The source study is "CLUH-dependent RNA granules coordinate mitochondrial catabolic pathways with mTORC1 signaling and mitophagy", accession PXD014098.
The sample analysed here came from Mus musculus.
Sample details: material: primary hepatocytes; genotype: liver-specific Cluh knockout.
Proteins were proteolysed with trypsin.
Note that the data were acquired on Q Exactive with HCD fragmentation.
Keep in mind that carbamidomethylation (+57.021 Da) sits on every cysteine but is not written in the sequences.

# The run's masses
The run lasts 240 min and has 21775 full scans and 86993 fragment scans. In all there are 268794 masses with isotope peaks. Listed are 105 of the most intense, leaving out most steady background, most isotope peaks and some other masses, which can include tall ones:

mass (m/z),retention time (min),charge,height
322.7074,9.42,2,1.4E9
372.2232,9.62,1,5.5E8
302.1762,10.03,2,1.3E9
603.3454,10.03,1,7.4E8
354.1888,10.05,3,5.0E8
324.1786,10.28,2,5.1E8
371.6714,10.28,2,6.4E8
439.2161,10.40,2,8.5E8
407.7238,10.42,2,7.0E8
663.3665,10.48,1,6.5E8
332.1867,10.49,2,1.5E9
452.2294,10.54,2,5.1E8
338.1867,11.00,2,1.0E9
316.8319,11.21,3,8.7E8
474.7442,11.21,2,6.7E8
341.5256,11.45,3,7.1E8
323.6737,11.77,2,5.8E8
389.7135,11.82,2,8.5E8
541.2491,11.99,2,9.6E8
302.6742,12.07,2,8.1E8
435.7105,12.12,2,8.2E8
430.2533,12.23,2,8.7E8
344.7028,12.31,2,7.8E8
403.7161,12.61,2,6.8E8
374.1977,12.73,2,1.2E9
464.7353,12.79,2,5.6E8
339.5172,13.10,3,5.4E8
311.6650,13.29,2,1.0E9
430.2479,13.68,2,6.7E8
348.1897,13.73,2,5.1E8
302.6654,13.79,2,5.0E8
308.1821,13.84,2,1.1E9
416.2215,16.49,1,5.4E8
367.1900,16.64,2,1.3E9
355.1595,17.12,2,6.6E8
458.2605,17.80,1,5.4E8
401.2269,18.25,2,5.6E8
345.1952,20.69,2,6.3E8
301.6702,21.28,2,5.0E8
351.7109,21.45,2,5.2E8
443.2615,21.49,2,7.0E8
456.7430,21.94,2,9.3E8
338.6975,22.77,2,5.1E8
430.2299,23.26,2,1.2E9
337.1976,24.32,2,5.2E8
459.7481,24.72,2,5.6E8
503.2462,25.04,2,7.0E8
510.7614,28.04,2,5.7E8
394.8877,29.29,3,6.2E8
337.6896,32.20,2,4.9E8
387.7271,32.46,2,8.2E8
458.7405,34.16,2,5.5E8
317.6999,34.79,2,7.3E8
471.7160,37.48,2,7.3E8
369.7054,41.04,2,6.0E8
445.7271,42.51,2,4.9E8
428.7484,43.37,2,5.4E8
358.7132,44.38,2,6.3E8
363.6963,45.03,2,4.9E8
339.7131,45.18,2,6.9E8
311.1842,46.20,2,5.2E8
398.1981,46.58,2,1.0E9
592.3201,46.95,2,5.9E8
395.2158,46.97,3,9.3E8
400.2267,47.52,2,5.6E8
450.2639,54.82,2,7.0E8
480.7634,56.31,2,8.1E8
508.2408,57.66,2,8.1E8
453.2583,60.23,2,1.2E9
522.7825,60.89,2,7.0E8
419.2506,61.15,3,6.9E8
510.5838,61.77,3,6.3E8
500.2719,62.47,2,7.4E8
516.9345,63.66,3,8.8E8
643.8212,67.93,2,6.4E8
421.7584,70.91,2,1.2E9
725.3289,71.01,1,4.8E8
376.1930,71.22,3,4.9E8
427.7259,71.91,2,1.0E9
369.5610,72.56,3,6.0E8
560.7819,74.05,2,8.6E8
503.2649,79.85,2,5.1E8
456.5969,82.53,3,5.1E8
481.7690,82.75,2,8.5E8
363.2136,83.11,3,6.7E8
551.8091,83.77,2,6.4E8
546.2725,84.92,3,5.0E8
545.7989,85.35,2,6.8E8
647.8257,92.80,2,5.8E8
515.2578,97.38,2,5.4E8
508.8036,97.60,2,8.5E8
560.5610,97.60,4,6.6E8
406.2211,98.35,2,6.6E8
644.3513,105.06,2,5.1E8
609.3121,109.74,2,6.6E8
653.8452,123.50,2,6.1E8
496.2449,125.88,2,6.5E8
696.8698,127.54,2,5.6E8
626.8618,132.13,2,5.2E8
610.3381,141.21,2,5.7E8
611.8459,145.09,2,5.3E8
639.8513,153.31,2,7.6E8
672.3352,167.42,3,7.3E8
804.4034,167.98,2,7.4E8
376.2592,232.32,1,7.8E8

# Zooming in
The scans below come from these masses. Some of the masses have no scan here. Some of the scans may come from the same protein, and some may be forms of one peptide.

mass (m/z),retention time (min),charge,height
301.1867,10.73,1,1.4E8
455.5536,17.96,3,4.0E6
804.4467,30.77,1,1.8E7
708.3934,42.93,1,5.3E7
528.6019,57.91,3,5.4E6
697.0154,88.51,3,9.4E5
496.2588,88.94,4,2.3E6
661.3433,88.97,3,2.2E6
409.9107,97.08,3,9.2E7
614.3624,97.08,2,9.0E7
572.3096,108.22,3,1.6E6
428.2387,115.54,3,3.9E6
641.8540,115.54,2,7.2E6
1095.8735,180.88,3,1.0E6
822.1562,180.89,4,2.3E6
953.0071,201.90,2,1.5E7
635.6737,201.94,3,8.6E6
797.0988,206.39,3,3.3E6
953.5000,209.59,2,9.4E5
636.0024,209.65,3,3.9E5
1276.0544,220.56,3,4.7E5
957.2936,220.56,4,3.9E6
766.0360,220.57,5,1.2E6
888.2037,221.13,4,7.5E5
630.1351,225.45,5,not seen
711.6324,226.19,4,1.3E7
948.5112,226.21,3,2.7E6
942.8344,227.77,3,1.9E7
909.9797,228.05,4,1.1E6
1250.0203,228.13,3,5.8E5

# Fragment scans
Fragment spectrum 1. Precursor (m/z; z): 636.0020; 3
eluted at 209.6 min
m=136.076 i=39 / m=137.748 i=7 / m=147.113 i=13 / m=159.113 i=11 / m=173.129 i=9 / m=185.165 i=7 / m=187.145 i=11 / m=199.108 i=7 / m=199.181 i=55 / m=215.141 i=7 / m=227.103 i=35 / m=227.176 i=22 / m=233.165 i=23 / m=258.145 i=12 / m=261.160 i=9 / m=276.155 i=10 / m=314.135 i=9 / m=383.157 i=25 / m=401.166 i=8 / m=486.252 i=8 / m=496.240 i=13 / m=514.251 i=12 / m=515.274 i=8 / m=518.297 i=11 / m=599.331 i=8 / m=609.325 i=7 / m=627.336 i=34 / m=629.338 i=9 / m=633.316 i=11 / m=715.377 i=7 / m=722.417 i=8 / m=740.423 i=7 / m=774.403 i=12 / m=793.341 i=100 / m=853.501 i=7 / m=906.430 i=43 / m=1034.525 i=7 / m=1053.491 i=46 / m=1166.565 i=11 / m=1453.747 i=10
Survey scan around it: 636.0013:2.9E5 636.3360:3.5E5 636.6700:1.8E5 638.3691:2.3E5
Fragment assignments:
mz,ion
793.341,y6
199.181,a2
1053.491,y8
906.430,y7
227.103,int PE
627.336,b6
233.165,int LF-CO
227.176,b2
147.113,y1
258.145,y2-H2O
514.251,int PESSI
633.316,y5
1166.565,y9
1453.747,y12
276.155,y2
314.135,int PES
261.160,int LF
722.417,b7-H2O
401.166,int PESS
199.108,int PE-CO
740.423,b7
853.501,b8
609.325,b6-H2O
ID: ILPESSILFLCDLQ[Deamidated]EK, probability 95%
Source protein: Isochorismatase domain-containing protein 2A (Isoc2a, P85094)

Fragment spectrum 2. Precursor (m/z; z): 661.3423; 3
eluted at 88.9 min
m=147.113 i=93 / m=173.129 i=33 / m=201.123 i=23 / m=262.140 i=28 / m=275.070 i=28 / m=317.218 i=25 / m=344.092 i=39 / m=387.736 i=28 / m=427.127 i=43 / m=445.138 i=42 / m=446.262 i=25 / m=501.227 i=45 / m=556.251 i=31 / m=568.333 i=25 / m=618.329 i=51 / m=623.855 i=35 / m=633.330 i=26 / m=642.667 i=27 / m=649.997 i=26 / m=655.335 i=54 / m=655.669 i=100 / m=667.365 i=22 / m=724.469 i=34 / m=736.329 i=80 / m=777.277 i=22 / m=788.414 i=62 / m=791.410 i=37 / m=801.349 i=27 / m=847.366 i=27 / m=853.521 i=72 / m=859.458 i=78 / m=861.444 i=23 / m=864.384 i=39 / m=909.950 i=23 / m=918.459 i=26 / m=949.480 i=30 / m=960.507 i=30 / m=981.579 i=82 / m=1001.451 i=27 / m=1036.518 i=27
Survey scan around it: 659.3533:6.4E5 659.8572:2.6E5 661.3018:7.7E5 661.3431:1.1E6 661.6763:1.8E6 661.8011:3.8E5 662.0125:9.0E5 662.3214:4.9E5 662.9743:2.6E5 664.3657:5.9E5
Fragment assignments:
mz,ion
655.669,precursor-NH3 3+
147.113,y1
981.579,b8
736.329,y6
853.521,b7
655.335,precursor-H2O 3+
618.329,y15 3+
501.227,y8 2+
864.384,y7
623.855,b10 2+
724.469,b6
556.251,y9-H2O 2+
262.140,y2
847.366,y7-NH3
1001.451,y8
918.459,b15 2+
861.444,y14-H2O 2+
909.950,b15-NH3 2+
667.365,b11 2+
ID: EIRILVEQHQSSWNDK, probability 99%
Source protein: Peroxisomal biogenesis factor 3 (Pex3, Q9QXY9)

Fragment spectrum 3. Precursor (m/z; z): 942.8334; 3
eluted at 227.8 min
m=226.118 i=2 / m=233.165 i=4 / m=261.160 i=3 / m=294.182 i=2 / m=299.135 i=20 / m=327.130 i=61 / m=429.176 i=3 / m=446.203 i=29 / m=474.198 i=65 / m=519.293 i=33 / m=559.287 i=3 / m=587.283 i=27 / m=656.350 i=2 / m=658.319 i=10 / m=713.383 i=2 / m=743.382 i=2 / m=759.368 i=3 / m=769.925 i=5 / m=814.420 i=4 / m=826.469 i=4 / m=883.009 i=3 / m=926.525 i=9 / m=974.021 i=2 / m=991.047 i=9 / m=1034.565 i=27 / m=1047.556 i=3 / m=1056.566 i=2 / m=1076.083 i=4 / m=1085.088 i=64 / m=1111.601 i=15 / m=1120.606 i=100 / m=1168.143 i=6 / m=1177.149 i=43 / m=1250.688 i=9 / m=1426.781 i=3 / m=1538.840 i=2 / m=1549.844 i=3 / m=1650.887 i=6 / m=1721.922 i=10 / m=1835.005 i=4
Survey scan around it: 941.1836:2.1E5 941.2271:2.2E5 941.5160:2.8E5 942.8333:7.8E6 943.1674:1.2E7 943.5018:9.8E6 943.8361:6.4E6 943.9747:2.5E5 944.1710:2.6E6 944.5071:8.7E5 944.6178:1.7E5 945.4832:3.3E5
Fragment assignments:
mz,ion
1120.606,y20 2+
474.198,b5
1085.088,y19 2+
327.130,b4
1177.149,y21 2+
519.293,y4
446.203,a5
1034.565,y18 2+
587.283,b6
299.135,a4
1111.601,y20-H2O 2+
658.319,b7
926.525,y16 2+
991.047,y17 2+
1250.688,y22 2+
1168.143,y21-H2O 2+
769.925,y13 2+
1076.083,y19-H2O 2+
814.420,y7
233.165,int FL-CO
1835.005,y16-NH3
826.469,y14 2+
559.287,a6
883.009,y15 2+
759.368,b8
261.160,int FL
656.350,y5
713.383,y12 2+
1538.840,y13
743.382,y6
226.118,int PQ
294.182,y2
ID: [Gln->pyro-Glu]-QSGAFLATSESLILQLVRDASHPQFK, probability 99%
Source protein: Isochorismatase domain-containing protein 2A (Isoc2a, P85094)

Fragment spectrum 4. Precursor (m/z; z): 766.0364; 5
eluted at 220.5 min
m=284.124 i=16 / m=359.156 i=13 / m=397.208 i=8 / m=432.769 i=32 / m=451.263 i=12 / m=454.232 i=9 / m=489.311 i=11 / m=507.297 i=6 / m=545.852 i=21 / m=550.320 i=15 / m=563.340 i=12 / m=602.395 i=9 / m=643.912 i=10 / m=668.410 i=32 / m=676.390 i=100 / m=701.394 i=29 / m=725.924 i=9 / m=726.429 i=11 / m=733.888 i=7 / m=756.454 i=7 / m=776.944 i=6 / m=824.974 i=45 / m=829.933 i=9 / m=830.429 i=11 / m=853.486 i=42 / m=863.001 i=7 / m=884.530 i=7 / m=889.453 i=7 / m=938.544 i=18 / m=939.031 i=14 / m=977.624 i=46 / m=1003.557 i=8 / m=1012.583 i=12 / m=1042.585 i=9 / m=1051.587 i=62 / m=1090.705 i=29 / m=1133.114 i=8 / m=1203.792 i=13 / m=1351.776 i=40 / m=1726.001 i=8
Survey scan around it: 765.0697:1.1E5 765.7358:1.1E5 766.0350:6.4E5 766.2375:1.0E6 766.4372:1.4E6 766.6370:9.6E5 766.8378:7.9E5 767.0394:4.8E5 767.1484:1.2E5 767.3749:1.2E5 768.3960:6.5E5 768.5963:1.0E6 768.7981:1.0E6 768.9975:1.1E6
Fragment assignments:
mz,ion
676.390,y13 2+
1051.587,y21 2+
977.624,b9
824.974,y16 2+
853.486,y17 2+
1351.776,y13
668.410,b6
432.769,b8 2+
701.394,y21 3+
1090.705,b10
545.852,b10 2+
938.544,y19 2+
284.124,int PEG
550.320,y16 3+
1203.792,b11
359.156,int TEQ
563.340,y11 2+
1012.583,y10
451.263,y13 3+
726.429,y14 2+ isotope
489.311,b9 2+
643.912,b12-H2O 2+
1042.585,y21-H2O 2+
454.232,int PEGLG
725.924,y14 2+
602.395,b11 2+
397.208,int PEGL
1133.114,y22 2+
884.530,y8
863.001,b15 2+
ID: VARLLDVPILLTEQYPEGLGPTVPELGAQGIRPVSK, probability 90%
Source protein: Isochorismatase domain-containing protein 2A (Isoc2a, P85094)

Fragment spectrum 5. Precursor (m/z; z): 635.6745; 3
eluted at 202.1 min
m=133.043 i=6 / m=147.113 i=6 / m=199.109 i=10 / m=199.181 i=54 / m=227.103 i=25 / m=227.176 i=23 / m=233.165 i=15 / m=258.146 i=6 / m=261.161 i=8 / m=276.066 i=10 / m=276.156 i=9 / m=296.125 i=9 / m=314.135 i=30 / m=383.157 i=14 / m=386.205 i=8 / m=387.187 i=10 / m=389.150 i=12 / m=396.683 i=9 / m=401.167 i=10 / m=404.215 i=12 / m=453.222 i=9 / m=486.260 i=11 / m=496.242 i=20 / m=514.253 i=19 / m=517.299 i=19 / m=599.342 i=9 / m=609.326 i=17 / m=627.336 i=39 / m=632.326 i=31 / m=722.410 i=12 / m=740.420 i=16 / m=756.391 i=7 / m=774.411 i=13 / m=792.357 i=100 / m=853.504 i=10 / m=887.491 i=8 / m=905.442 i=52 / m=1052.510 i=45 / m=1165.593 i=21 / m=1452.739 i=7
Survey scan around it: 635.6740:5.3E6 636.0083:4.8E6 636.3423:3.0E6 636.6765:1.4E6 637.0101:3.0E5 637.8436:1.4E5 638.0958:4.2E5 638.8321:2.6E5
Relative to scan 1, the neutral mass is about 0.98 Da lighter. Shared peaks include scan 1's b2, b6, b7, b8, y1 and y2. Moved by the same mass: that scan's y5 to 632.326, y6 to 792.357, y7 to 905.442, y8 to 1052.510, y9 to 1165.593.
Fragment assignments:
mz,ion
792.357,y6
199.181,a2
905.442,y7
1052.510,y8
627.336,b6
632.326,y5
314.135,int PES
227.103,int PE
227.176,b2
1165.593,y9
517.299,y4
514.253,int PESSI
609.326,b6-H2O
740.420,b7
233.165,int LF-CO
389.150,int LCD
722.410,b7-H2O
404.215,y3
853.504,b8
401.167,int PESS
276.066,int CD
199.109,int PE-CO
387.187,y3-NH3
276.156,y2
599.342,a6
396.683,y6 2+
453.222,y7 2+
296.125,int PES-H2O
261.161,int LF
386.205,y3-H2O
1452.739,y12
258.146,y2-H2O
147.113,y1
133.043,immonium C(cam)
ID: ILPESSILFLCDLQEK, probability 99%
Source protein: Isochorismatase domain-containing protein 2A (Isoc2a, P85094)

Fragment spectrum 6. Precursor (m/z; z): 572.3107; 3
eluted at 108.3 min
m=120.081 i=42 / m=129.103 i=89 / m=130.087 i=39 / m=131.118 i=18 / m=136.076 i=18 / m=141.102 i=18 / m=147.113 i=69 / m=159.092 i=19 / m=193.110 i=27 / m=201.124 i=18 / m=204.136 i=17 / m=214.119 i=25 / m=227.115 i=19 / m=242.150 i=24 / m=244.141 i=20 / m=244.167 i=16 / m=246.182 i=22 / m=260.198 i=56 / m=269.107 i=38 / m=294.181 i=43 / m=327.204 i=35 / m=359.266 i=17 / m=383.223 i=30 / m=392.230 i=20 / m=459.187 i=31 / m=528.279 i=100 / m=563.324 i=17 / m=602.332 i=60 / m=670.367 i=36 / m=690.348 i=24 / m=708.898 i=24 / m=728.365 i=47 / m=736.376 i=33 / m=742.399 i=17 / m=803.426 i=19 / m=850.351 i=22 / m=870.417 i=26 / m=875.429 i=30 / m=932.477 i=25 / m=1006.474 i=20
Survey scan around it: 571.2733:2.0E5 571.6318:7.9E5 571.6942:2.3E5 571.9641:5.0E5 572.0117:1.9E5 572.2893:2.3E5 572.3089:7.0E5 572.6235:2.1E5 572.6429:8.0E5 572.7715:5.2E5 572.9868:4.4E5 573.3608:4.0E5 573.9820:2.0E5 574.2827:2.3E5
Fragment assignments:
mz,ion
129.103,y1-H2O
147.113,y1
260.198,y2
728.365,b12 2+
130.087,y1-NH3
670.367,b6
383.223,b7-H2O 2+
932.477,y7
690.348,y5
392.230,b7 2+
244.141,b2
227.115,b2-NH3
803.426,y6
159.092,immonium W
ID: SRPSNKLEIWEDLK, probability 99%
Source protein: Peroxisomal biogenesis factor 3 (Pex3, Q9QXY9)

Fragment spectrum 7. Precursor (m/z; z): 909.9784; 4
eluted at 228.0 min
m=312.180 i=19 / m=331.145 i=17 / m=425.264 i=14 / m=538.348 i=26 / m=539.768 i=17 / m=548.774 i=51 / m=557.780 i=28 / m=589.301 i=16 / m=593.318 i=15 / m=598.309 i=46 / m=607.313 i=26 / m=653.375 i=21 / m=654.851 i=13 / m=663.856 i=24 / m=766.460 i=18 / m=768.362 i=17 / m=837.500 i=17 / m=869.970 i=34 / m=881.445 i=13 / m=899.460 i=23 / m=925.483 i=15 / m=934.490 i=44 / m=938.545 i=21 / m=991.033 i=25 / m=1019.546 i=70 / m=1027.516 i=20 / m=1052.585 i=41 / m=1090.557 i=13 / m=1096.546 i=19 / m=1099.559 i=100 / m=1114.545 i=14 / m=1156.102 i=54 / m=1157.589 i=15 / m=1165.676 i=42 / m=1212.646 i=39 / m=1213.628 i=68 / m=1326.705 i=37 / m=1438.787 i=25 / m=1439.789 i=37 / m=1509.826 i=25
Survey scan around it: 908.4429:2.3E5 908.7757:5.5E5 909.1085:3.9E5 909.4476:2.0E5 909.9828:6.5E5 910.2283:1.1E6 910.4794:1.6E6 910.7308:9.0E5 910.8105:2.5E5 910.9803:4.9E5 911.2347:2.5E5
Fragment assignments:
mz,ion
1099.559,y19 2+
1019.546,y18 2+
1213.628,b11
1156.102,y20 2+
548.774,b10-H2O 2+
598.309,b11-H2O 2+
934.490,y16 2+
1165.676,y10
1052.585,y9
1212.646,y21 2+
1439.789,b13
1326.705,b12
869.970,y15 2+
557.780,b10 2+
538.348,y4
607.313,b11 2+
991.033,y17 2+
1438.787,y12
1509.826,y13
663.856,b12 2+
899.460,b8
653.375,y5
938.545,y8
1027.516,b9
1096.546,b10-H2O
312.180,y2
766.460,y6
768.362,b7-H2O
837.500,y7
331.145,int LCG
925.483,y16-H2O 2+
425.264,y3
1114.545,b10
881.445,b8-H2O
1090.557,y19-H2O 2+
654.851,b12-H2O 2+
ID: ELDGRSQLQSVLLCGIETQACILNTALDLLHR, probability 99%
Source protein: Isochorismatase domain-containing protein 2A (Isoc2a, P85094)

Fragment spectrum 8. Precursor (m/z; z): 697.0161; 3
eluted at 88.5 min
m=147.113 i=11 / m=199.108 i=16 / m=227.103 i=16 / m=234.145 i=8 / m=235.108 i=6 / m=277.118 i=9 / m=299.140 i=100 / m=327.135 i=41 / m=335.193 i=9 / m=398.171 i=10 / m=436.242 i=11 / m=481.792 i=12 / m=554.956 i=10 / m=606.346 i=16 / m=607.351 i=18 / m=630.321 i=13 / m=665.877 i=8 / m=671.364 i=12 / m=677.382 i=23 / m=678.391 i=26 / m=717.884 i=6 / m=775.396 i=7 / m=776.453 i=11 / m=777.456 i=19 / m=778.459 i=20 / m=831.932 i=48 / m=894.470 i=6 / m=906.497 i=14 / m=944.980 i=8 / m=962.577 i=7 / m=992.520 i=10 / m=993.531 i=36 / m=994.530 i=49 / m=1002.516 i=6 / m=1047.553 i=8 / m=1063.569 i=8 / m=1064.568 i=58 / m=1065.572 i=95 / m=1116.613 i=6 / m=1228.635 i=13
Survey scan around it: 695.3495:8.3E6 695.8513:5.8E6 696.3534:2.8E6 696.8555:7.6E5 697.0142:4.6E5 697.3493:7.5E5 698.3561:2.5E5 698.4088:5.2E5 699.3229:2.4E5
Fragment assignments:
mz,ion
831.932,y14 2+
630.321,y16 3+
481.792,y8 2+
147.113,y1
944.980,y16 2+
962.577,y8
717.884,y12 2+
ID: EAPEPMELDDPKRTGYIK, probability 90%
Source protein: Signal transducer and activator of transcription 1 (Stat1, P42225)

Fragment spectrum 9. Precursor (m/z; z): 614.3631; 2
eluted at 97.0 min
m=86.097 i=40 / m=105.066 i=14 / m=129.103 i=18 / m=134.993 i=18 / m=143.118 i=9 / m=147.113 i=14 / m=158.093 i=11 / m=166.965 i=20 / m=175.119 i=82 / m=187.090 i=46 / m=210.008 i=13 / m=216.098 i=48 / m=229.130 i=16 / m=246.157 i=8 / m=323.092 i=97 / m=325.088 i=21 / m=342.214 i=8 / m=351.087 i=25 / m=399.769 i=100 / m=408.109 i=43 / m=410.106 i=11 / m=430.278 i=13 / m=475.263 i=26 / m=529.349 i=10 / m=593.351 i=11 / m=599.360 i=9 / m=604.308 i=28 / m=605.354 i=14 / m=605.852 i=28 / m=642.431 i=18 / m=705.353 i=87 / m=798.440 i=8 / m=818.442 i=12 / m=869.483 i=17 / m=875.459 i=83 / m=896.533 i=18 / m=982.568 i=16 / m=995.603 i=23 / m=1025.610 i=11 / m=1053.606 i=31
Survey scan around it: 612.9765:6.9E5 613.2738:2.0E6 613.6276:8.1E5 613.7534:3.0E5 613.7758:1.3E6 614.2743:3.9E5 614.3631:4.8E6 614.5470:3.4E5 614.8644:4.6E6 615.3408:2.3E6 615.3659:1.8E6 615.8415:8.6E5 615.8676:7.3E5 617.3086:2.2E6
Fragment assignments:
mz,ion
399.769,y7 2+
175.119,y1
216.098,b2
86.097,immonium L/I
1053.606,b10
605.852,precursor-NH3 2+
995.603,y9-NH3
896.533,y8-NH3
642.431,y6
869.483,b8
229.130,y2-NH3
982.568,b9
605.354,precursor-H2O 2+
430.278,y4
158.093,y1-NH3
1025.610,a10
529.349,y5
342.214,y3-NH3
246.157,y2
ID: SQVDRLVALAR, probability 99%
Source protein: Isochorismatase domain-containing protein 2A (Isoc2a, P85094)

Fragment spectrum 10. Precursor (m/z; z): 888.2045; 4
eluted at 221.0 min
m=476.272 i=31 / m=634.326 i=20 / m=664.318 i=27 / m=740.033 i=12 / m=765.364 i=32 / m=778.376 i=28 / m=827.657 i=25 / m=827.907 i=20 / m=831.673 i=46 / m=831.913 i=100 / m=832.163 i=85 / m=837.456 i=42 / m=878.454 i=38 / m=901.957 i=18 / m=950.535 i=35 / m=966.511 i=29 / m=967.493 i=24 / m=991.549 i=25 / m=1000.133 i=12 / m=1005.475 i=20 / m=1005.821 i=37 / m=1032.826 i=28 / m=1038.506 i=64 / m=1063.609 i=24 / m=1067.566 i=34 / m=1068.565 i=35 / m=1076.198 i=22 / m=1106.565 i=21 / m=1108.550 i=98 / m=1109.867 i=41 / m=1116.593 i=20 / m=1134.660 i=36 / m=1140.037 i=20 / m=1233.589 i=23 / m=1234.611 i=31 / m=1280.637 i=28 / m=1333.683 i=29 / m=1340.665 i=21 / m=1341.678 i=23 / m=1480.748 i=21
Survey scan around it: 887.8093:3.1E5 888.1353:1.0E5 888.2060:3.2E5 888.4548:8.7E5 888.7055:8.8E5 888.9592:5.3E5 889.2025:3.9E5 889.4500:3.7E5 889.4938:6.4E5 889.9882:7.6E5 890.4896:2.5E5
Fragment assignments:
mz,ion
1108.550,y29 3+
1038.506,y27 3+
878.454,y7
765.364,y6
1234.611,y10
1333.683,y11
991.549,y8
1076.198,y28 3+
1480.748,y12
1106.565,y9
634.326,y5
1005.475,y26 3+
1140.037,y19 2+
ID: IIPIVNGQIHSVCSETPSHFVQDLLMMEQVK, probability 90%
Source protein: Peroxisomal biogenesis factor 3 (Pex3, Q9QXY9)

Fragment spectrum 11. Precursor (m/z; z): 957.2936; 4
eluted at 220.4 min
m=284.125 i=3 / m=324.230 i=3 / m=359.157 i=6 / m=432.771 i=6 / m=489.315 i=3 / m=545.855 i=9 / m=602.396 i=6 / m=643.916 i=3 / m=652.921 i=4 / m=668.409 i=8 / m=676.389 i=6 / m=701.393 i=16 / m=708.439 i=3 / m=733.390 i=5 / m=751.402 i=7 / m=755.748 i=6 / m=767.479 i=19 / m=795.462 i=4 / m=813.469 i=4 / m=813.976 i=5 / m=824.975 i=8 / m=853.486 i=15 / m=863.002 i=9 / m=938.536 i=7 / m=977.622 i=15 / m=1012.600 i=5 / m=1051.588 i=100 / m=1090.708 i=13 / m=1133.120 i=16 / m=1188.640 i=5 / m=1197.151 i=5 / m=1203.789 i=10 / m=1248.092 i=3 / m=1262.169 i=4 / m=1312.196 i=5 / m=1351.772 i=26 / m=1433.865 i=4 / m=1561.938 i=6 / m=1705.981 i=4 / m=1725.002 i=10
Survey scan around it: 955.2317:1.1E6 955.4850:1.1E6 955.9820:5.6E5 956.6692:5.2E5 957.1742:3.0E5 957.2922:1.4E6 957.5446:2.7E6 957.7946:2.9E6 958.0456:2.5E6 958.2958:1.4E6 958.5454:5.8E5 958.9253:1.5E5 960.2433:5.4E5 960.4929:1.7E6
Same neutral mass as scan 4, at another charge and at about the same time. The peaks in common include that scan's y13, y13 2+, y16 2+, y17 2+, y19 2+, y21 2+, y21 3+ and y22 2+.
Fragment assignments:
mz,ion
1051.588,y21 2+
1351.772,y13
767.479,b7
701.393,y21 3+
1133.120,y22 2+
977.622,b9
853.486,y17 2+
1090.708,b10
1203.789,b11
1725.002,b15
863.002,b15 2+
545.855,b10 2+
668.409,b6
824.975,y16 2+
938.536,y19 2+
676.389,y13 2+
359.157,int TEQ
1561.938,b14
602.396,b11 2+
432.771,b8 2+
755.748,y22 3+
1197.151,y23 2+
1312.196,y25 2+
1012.600,y10
1705.981,y17
652.921,b12 2+
1433.865,b13
284.125,int PEG
324.230,int PIL
708.439,b13-H2O 2+
643.916,b12-H2O 2+
489.315,b9 2+
ID: VARLLDVPILLTEQYPEGLGPTVPELGAQGIRPVSK, probability 90%
Source protein: Isochorismatase domain-containing protein 2A (Isoc2a, P85094)

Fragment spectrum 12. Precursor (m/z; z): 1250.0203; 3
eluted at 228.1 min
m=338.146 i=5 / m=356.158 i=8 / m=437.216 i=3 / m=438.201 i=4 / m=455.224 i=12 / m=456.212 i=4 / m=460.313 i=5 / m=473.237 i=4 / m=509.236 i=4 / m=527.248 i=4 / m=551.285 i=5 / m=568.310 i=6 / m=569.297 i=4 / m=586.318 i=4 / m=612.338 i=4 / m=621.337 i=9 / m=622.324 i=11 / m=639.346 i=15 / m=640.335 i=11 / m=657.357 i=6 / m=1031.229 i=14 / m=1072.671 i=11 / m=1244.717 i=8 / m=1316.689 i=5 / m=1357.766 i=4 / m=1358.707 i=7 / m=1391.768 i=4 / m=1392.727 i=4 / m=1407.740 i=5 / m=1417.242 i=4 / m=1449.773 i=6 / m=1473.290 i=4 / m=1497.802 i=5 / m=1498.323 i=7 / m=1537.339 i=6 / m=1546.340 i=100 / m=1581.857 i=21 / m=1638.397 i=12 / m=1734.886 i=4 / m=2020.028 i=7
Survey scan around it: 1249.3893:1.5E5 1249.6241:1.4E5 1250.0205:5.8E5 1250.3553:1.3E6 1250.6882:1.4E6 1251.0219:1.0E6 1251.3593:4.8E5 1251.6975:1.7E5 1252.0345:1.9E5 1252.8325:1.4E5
Fragment assignments:
mz,ion
1546.340,y28 2+
1581.857,y29 2+
639.346,b7-H2O
455.224,b5-H2O
1638.397,y30 2+
1072.671,y10
640.335,b7-NH3
356.158,b4-H2O
1244.717,y12
1537.339,y28-H2O 2+
657.357,b7
568.310,b6-H2O
1497.802,y27 2+
460.313,y4
586.318,b6
569.297,b6-NH3
456.212,b5-NH3
473.237,b5
1391.768,y25 2+
ID: NGTTVLAPPDVQQQYLSSIQHLLGDGLTELVTVIK, probability 60%
Source protein: Peroxisomal biogenesis factor 3 (Pex3, Q9QXY9), if the peptide is right

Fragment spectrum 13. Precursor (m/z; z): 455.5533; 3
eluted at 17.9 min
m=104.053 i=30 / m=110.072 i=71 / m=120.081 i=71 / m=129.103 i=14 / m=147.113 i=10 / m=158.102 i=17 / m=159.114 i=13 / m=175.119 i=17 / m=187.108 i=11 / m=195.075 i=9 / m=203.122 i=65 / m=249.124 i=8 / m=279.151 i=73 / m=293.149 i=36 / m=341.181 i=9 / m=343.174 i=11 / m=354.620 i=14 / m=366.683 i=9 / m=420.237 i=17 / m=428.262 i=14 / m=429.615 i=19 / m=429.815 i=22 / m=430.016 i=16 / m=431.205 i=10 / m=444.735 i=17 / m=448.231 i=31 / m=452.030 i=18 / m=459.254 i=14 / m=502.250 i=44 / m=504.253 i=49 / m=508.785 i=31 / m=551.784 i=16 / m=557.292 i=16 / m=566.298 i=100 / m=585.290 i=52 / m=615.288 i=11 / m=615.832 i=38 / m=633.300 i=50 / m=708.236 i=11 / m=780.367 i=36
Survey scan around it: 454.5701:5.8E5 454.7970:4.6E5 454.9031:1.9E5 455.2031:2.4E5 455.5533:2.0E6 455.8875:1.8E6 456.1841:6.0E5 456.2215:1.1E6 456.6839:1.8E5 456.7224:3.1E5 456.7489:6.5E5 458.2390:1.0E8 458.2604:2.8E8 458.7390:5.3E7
Fragment assignments:
mz,ion
120.081,immonium F
110.072,immonium H
585.290,b4
633.300,y5
504.253,y4
293.149,b4 2+
780.367,y6
448.231,b3
420.237,a3
175.119,y1
557.292,a4
615.288,y5-H2O
431.205,b6 2+
366.683,b5 2+
ID: RQYHFESNQR, probability 99%
Source protein: Peroxisomal biogenesis factor 3 (Pex3, Q9QXY9)

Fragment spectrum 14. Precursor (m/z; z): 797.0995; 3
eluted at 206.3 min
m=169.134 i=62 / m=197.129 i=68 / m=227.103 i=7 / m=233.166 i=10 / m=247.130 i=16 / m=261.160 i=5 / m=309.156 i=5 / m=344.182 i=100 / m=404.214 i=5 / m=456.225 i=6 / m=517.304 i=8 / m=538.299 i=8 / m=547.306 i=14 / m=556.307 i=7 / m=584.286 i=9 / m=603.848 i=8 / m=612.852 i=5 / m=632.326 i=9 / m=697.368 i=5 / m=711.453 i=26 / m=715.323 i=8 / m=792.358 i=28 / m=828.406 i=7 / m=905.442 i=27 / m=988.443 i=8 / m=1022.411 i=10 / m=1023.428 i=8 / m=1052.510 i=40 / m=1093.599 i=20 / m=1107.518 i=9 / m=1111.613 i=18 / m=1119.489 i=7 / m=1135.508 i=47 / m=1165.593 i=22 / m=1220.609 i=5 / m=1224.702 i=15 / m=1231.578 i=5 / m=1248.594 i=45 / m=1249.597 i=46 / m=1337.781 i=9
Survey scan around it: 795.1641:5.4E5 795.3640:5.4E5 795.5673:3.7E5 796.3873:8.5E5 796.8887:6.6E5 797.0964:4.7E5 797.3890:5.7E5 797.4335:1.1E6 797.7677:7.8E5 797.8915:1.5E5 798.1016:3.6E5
Relative to scan 5, the neutral mass is about 484.28 Da heavier. Shared peaks include that scan's y3, y4, y5, y6, y7, y8 and y9. Moved by the same mass: that scan's b2 to 711.453 (b7 here), b6 to 1111.613 (b11 here), b7 to 1224.702 (b12 here), b8 to 1337.781 (b13 here).
Fragment assignments:
mz,ion
1052.510,y8
792.358,y6
905.442,y7
711.453,b7
1165.593,y9
1093.599,b11-H2O
1111.613,b11
1224.702,b12
547.306,b11-H2O 2+
1337.781,b13
632.326,y5
517.304,y4
603.848,b12-H2O 2+
556.307,b11 2+
404.214,y3
612.852,b12 2+
ID: ASLGRILPESSILFLCDLQEK, probability 90%
Source protein: Isochorismatase domain-containing protein 2A (Isoc2a, P85094)

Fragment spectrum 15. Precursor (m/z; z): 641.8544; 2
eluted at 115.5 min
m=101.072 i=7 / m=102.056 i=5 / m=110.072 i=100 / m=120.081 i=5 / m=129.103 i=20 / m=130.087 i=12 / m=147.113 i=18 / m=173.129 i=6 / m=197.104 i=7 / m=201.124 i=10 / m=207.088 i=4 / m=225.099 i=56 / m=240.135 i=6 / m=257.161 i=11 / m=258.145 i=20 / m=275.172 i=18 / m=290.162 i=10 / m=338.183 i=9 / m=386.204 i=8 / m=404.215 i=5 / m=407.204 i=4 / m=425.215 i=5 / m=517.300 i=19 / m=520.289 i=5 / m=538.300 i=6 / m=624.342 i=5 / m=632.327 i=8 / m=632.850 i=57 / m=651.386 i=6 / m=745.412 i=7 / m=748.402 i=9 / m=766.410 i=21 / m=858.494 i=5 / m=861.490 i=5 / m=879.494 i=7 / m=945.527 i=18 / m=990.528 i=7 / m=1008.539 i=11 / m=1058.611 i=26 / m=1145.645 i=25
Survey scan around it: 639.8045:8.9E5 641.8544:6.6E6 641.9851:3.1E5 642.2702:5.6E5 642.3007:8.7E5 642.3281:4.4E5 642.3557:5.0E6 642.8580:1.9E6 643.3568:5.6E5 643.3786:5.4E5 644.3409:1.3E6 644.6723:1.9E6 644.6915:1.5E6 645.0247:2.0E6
Fragment assignments:
mz,ion
110.072,immonium H
632.850,precursor-H2O 2+
225.099,b2
1058.611,y9
1145.645,y10
766.410,b7
258.145,y2-NH3
129.103,y1-H2O
517.300,y4
275.172,y2
945.527,y8
147.113,y1
130.087,y1-NH3
257.161,y2-H2O
1008.539,b9
201.124,int SL
338.183,b3
748.402,b7-H2O
632.327,y5
386.204,y3-H2O
745.412,y6
990.528,b9-H2O
879.494,b8
101.072,immonium Q
197.104,a2
651.386,b6
173.129,int SL-CO
538.300,b5
404.215,y3
858.494,y7
861.490,b8-H2O
102.056,immonium E
520.289,b5-H2O
425.215,b4
407.204,b4-H2O
207.088,b2-H2O
ID: HSLSLLDLEQK, probability 99%
Source protein: Peroxisomal biogenesis factor 3 (Pex3, Q9QXY9)

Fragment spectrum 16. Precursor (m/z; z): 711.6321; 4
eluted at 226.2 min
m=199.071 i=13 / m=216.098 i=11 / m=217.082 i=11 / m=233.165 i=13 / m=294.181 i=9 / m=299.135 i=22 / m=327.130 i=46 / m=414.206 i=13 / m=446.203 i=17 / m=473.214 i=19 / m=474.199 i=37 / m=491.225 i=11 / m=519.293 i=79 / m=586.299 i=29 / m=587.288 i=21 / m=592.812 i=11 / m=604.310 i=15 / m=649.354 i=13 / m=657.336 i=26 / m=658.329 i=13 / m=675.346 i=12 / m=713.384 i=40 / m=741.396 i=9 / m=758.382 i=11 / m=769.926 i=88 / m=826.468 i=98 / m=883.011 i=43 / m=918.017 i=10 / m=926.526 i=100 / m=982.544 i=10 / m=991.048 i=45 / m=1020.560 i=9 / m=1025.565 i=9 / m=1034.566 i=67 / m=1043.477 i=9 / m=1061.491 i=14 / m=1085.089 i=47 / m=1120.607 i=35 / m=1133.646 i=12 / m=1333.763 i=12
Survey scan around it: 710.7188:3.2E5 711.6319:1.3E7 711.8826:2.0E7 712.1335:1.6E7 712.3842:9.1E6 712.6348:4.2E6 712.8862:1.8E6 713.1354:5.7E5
Against scan 3, this peptide measures about 17.02 Da heavier. Shared peaks include that scan's y13 2+, y14 2+, y15 2+, y16 2+, y17 2+, y18 2+, y19 2+ and y20 2+. Shifted by that mass: that scan's b5 to 491.225, b6 to 604.310, b7 to 675.346.
Fragment assignments:
mz,ion
926.526,y16 2+
826.468,y14 2+
769.926,y13 2+
519.293,y4
1034.566,y18 2+
1085.089,y19 2+
327.130,b4-NH3
991.048,y17 2+
883.011,y15 2+
713.384,y12 2+
474.199,b5-NH3
1120.607,y20 2+
586.299,b6-H2O
657.336,b7-H2O
587.288,b6-NH3
473.214,b5-H2O
604.310,b6
1061.491,b11-H2O
199.071,b2-NH3
649.354,y11 2+
675.346,b7
758.382,b8-H2O
216.098,b2
491.225,b5
217.082,int SE
592.812,y10 2+
918.017,y16-NH3 2+
294.181,y2
1025.565,y18-H2O 2+
ID: QSGAFLATSESLILQLVRDASHPQFK, probability 99%
Source protein: Isochorismatase domain-containing protein 2A (Isoc2a, P85094)

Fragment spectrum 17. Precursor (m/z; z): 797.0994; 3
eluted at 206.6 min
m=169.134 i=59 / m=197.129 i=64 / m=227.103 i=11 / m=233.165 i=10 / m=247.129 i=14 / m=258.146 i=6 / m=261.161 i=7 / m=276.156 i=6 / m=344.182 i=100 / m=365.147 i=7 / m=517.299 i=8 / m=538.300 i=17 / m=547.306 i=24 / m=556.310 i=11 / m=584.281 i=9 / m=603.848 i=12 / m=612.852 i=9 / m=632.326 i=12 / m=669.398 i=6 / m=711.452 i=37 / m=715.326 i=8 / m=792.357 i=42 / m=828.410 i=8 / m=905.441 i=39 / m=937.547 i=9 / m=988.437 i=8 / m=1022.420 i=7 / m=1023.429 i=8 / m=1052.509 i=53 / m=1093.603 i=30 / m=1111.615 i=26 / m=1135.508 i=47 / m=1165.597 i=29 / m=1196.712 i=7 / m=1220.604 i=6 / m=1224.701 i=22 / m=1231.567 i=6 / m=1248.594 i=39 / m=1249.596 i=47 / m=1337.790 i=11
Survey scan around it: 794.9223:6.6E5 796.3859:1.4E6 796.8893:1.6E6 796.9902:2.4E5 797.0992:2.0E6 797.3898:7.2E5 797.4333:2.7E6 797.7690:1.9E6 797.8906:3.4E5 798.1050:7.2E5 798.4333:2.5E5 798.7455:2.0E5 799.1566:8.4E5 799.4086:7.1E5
The same precursor as scan 14 and at about the same time. The peaks in common include that scan's b12 2+, b13, y4, y5, y6, y7, y8 and y9.
Fragment assignments:
mz,ion
1052.509,y8
792.357,y6
905.441,y7
711.452,b7
1093.603,b11-H2O
1165.597,y9
1111.615,b11
547.306,b11-H2O 2+
1224.701,b12
603.848,b12-H2O 2+
632.326,y5
1337.790,b13
556.310,b11 2+
227.103,int PE
233.165,int LF-CO
612.852,b12 2+
937.547,b9
517.299,y4
261.161,int LF
276.156,y2
258.146,y2-H2O
669.398,b13 2+
ID: ASLGRILPESSILFLCDLQEK, probability 99%
Source protein: Isochorismatase domain-containing protein 2A (Isoc2a, P85094)

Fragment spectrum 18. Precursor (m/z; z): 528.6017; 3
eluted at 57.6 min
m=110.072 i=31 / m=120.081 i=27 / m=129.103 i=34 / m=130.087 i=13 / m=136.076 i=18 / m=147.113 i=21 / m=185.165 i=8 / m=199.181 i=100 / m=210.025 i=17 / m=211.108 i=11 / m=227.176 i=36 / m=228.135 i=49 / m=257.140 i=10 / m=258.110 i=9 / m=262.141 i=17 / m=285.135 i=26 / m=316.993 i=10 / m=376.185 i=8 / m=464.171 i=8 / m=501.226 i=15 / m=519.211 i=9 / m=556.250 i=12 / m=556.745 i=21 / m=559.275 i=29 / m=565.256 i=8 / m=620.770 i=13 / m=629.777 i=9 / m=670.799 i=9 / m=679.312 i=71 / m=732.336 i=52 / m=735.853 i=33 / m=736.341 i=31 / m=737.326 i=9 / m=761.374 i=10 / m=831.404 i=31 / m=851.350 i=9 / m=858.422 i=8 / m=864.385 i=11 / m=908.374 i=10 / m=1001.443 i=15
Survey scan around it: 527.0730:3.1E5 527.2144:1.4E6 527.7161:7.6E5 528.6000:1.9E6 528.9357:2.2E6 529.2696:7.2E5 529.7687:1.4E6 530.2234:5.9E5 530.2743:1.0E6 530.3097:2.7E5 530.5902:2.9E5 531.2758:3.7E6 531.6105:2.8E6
Compared with scan 2, the neutral mass is about 398.22 Da lighter. The peaks in common include that scan's y1, y2, y7, y8 and y8 2+.
Fragment assignments:
mz,ion
199.181,a2
679.312,y11 2+
227.176,b2
129.103,y1-H2O
735.853,y12 2+
110.072,immonium H
147.113,y1
556.745,y9-NH3 2+
262.141,y2
1001.443,y8
501.226,y8 2+
130.087,y1-NH3
620.770,y10-H2O 2+
556.250,y9-H2O 2+
864.385,y7
670.799,y11-NH3 2+
629.777,y10 2+
258.110,int EQ
565.256,y9 2+
376.185,y3
ID: ILVEQHQSSWNDK, probability 99%
Source protein: Peroxisomal biogenesis factor 3 (Pex3, Q9QXY9)

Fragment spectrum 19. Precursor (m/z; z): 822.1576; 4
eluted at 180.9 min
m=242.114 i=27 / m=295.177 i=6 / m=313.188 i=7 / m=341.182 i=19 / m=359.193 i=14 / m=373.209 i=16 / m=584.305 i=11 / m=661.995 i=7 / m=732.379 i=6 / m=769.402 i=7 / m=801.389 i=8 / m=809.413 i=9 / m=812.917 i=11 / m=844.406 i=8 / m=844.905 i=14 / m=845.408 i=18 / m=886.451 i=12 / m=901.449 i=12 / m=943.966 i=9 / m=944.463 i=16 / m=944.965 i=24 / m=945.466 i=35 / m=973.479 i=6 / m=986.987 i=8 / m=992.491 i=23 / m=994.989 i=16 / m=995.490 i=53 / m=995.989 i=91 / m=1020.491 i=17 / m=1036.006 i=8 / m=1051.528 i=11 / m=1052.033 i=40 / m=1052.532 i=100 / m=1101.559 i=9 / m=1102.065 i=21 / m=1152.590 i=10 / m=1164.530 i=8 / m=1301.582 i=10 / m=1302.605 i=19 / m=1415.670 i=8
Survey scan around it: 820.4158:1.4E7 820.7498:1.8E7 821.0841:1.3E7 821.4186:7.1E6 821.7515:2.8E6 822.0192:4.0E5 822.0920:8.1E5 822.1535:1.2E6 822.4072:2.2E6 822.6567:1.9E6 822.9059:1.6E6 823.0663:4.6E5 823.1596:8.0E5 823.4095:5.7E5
Fragment assignments:
mz,ion
945.466,y16 2+ 3rd isotope
944.965,y16 2+ 2nd isotope
992.491,y17 2+
1020.491,y26 3+
944.463,y16 2+ isotope
886.451,y15 2+
812.917,y14 2+
943.966,y16 2+
1036.006,y18 2+
661.995,y17 3+
769.402,y13 2+
973.479,b8
ID: LLNETRDMLESPDFSTVLNTCLNRGFSR, probability 90%
Source protein: Peroxisomal biogenesis factor 3 (Pex3, Q9QXY9)

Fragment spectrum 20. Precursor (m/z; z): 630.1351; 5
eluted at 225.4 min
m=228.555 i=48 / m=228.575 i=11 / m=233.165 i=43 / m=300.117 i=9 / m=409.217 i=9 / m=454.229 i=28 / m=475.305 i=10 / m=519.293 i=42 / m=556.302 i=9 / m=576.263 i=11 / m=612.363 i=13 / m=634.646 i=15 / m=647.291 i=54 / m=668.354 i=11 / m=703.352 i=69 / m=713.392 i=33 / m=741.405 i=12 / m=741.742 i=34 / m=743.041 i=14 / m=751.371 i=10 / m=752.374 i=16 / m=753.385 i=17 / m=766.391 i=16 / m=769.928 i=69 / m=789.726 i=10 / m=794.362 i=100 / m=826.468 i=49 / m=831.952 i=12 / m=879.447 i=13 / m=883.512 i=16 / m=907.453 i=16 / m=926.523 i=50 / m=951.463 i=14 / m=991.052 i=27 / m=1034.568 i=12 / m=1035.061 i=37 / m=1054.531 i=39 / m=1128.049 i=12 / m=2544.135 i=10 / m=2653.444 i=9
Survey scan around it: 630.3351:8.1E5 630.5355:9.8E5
Against scan 16, the neutral mass is about 303.14 Da heavier. Shared peaks include that scan's y4, y12 2+, y13 2+, y14 2+, y16 2+, y17 2+ and y18 2+. Moved by the same mass: scan 16's b5 to 794.362 (b7 here), b6 to 907.453 (b8 here).
Fragment assignments:
mz,ion
794.362,b7
769.928,y13 2+
647.291,b6
926.523,y16 2+
826.468,y14 2+
519.293,y4
713.392,y12 2+
454.229,b8 2+
991.052,y17 2+
907.453,b8
1034.568,y18 2+
576.263,b5
ID: M[Oxidation]RQSGAFLATSESLILQLVRDASHPQFK, probability 90%
Source protein: Isochorismatase domain-containing protein 2A (Isoc2a, P85094)

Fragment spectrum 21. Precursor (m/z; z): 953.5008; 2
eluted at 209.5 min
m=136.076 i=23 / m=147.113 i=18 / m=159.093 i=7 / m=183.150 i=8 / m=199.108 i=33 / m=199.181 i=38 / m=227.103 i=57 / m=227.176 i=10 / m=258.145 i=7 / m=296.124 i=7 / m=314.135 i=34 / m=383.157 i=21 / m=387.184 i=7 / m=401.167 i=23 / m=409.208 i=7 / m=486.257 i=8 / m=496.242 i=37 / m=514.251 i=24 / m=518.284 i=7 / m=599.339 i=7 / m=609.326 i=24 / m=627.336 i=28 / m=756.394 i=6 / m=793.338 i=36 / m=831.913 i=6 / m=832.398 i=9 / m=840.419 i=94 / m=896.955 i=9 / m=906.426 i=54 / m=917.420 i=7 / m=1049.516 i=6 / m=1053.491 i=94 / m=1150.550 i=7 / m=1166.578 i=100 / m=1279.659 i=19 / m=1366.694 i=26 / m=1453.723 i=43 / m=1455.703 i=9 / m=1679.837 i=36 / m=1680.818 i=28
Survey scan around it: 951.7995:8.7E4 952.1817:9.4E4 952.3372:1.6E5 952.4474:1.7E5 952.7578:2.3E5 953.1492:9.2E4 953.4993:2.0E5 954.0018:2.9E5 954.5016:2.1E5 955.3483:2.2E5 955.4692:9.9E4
Same neutral mass as scan 1, in a different charge state and at about the same time. The peaks in common include scan 1's b2, b6, y1, y6, y7, y8, y9 and y12.
Fragment assignments:
mz,ion
1166.578,y9
1053.491,y8
840.419,y14 2+
227.103,int PE
906.426,y7
1453.723,y12
199.181,a2
793.338,y6
1679.837,y14
314.135,int PES
199.108,int PE-CO
627.336,b6
1366.694,y11
609.326,b6-H2O
514.251,int PESSI
401.167,int PESS
1279.659,y10
147.113,y1
227.176,b2
896.955,y15 2+
599.339,a6
296.124,int PES-H2O
258.145,y2-H2O
518.284,y4
387.184,y3-H2O
ID: ILPESSILFLCDLQ[Deamidated]EK, probability 95%
Source protein: Isochorismatase domain-containing protein 2A (Isoc2a, P85094)

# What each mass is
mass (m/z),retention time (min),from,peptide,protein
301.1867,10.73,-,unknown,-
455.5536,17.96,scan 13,RQYHFESNQR,Pex3
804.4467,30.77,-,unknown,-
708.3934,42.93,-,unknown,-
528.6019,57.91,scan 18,ILVEQHQSSWNDK,Pex3
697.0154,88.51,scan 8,EAPEPMELDDPKRTGYIK,Stat1
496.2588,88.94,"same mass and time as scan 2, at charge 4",EIRILVEQHQSSWNDK,Pex3
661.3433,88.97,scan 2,EIRILVEQHQSSWNDK,Pex3
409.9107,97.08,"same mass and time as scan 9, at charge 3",SQVDRLVALAR,Isoc2a
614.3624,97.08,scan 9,SQVDRLVALAR,Isoc2a
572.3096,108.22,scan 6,SRPSNKLEIWEDLK,Pex3
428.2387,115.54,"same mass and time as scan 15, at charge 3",HSLSLLDLEQK,Pex3
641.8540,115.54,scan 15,HSLSLLDLEQK,Pex3
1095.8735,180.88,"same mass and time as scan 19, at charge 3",LLNETRDMLESPDFSTVLNTCLNRGFSR,Pex3
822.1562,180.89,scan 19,LLNETRDMLESPDFSTVLNTCLNRGFSR,Pex3
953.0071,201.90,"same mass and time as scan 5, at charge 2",ILPESSILFLCDLQEK,Isoc2a
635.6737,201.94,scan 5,ILPESSILFLCDLQEK,Isoc2a
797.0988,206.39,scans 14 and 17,ASLGRILPESSILFLCDLQEK,Isoc2a
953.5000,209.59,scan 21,ILPESSILFLCDLQ[Deamidated]EK,Isoc2a
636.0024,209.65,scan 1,ILPESSILFLCDLQ[Deamidated]EK,Isoc2a
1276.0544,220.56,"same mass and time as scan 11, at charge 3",VARLLDVPILLTEQYPEGLGPTVPELGAQGIRPVSK,Isoc2a
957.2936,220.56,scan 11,VARLLDVPILLTEQYPEGLGPTVPELGAQGIRPVSK,Isoc2a
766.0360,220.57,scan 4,VARLLDVPILLTEQYPEGLGPTVPELGAQGIRPVSK,Isoc2a
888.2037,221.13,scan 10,IIPIVNGQIHSVCSETPSHFVQDLLMMEQVK,Pex3
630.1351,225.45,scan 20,M[Oxidation]RQSGAFLATSESLILQLVRDASHPQFK,Isoc2a
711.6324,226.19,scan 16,QSGAFLATSESLILQLVRDASHPQFK,Isoc2a
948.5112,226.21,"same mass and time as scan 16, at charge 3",QSGAFLATSESLILQLVRDASHPQFK,Isoc2a
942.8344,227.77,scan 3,[Gln->pyro-Glu]-QSGAFLATSESLILQLVRDASHPQFK,Isoc2a
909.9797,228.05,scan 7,ELDGRSQLQSVLLCGIETQACILNTALDLLHR,Isoc2a
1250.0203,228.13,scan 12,NGTTVLAPPDVQQQYLSSIQHLLGDGLTELVTVIK (uncertain),"Pex3, if the peptide is right"

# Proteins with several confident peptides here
- Scans 1, 3, 4, 5, 7, 9, 11, 14, 16, 17, 20 and 21: 7 peptides of Isochorismatase domain-containing protein 2A (Isoc2a, P85094). These scans cover residues 6-26, 47-82, 94-125 and 140-178 of its 206 residues.
- Scans 2, 6, 10, 13, 15, 18 and 19: 7 peptides of Peroxisomal biogenesis factor 3 (Pex3, Q9QXY9). These scans cover residues 54-63, 95-108, 198-208, 211-226, 262-289 and 324-354 of its 372 residues. Scan 12 may belong here too.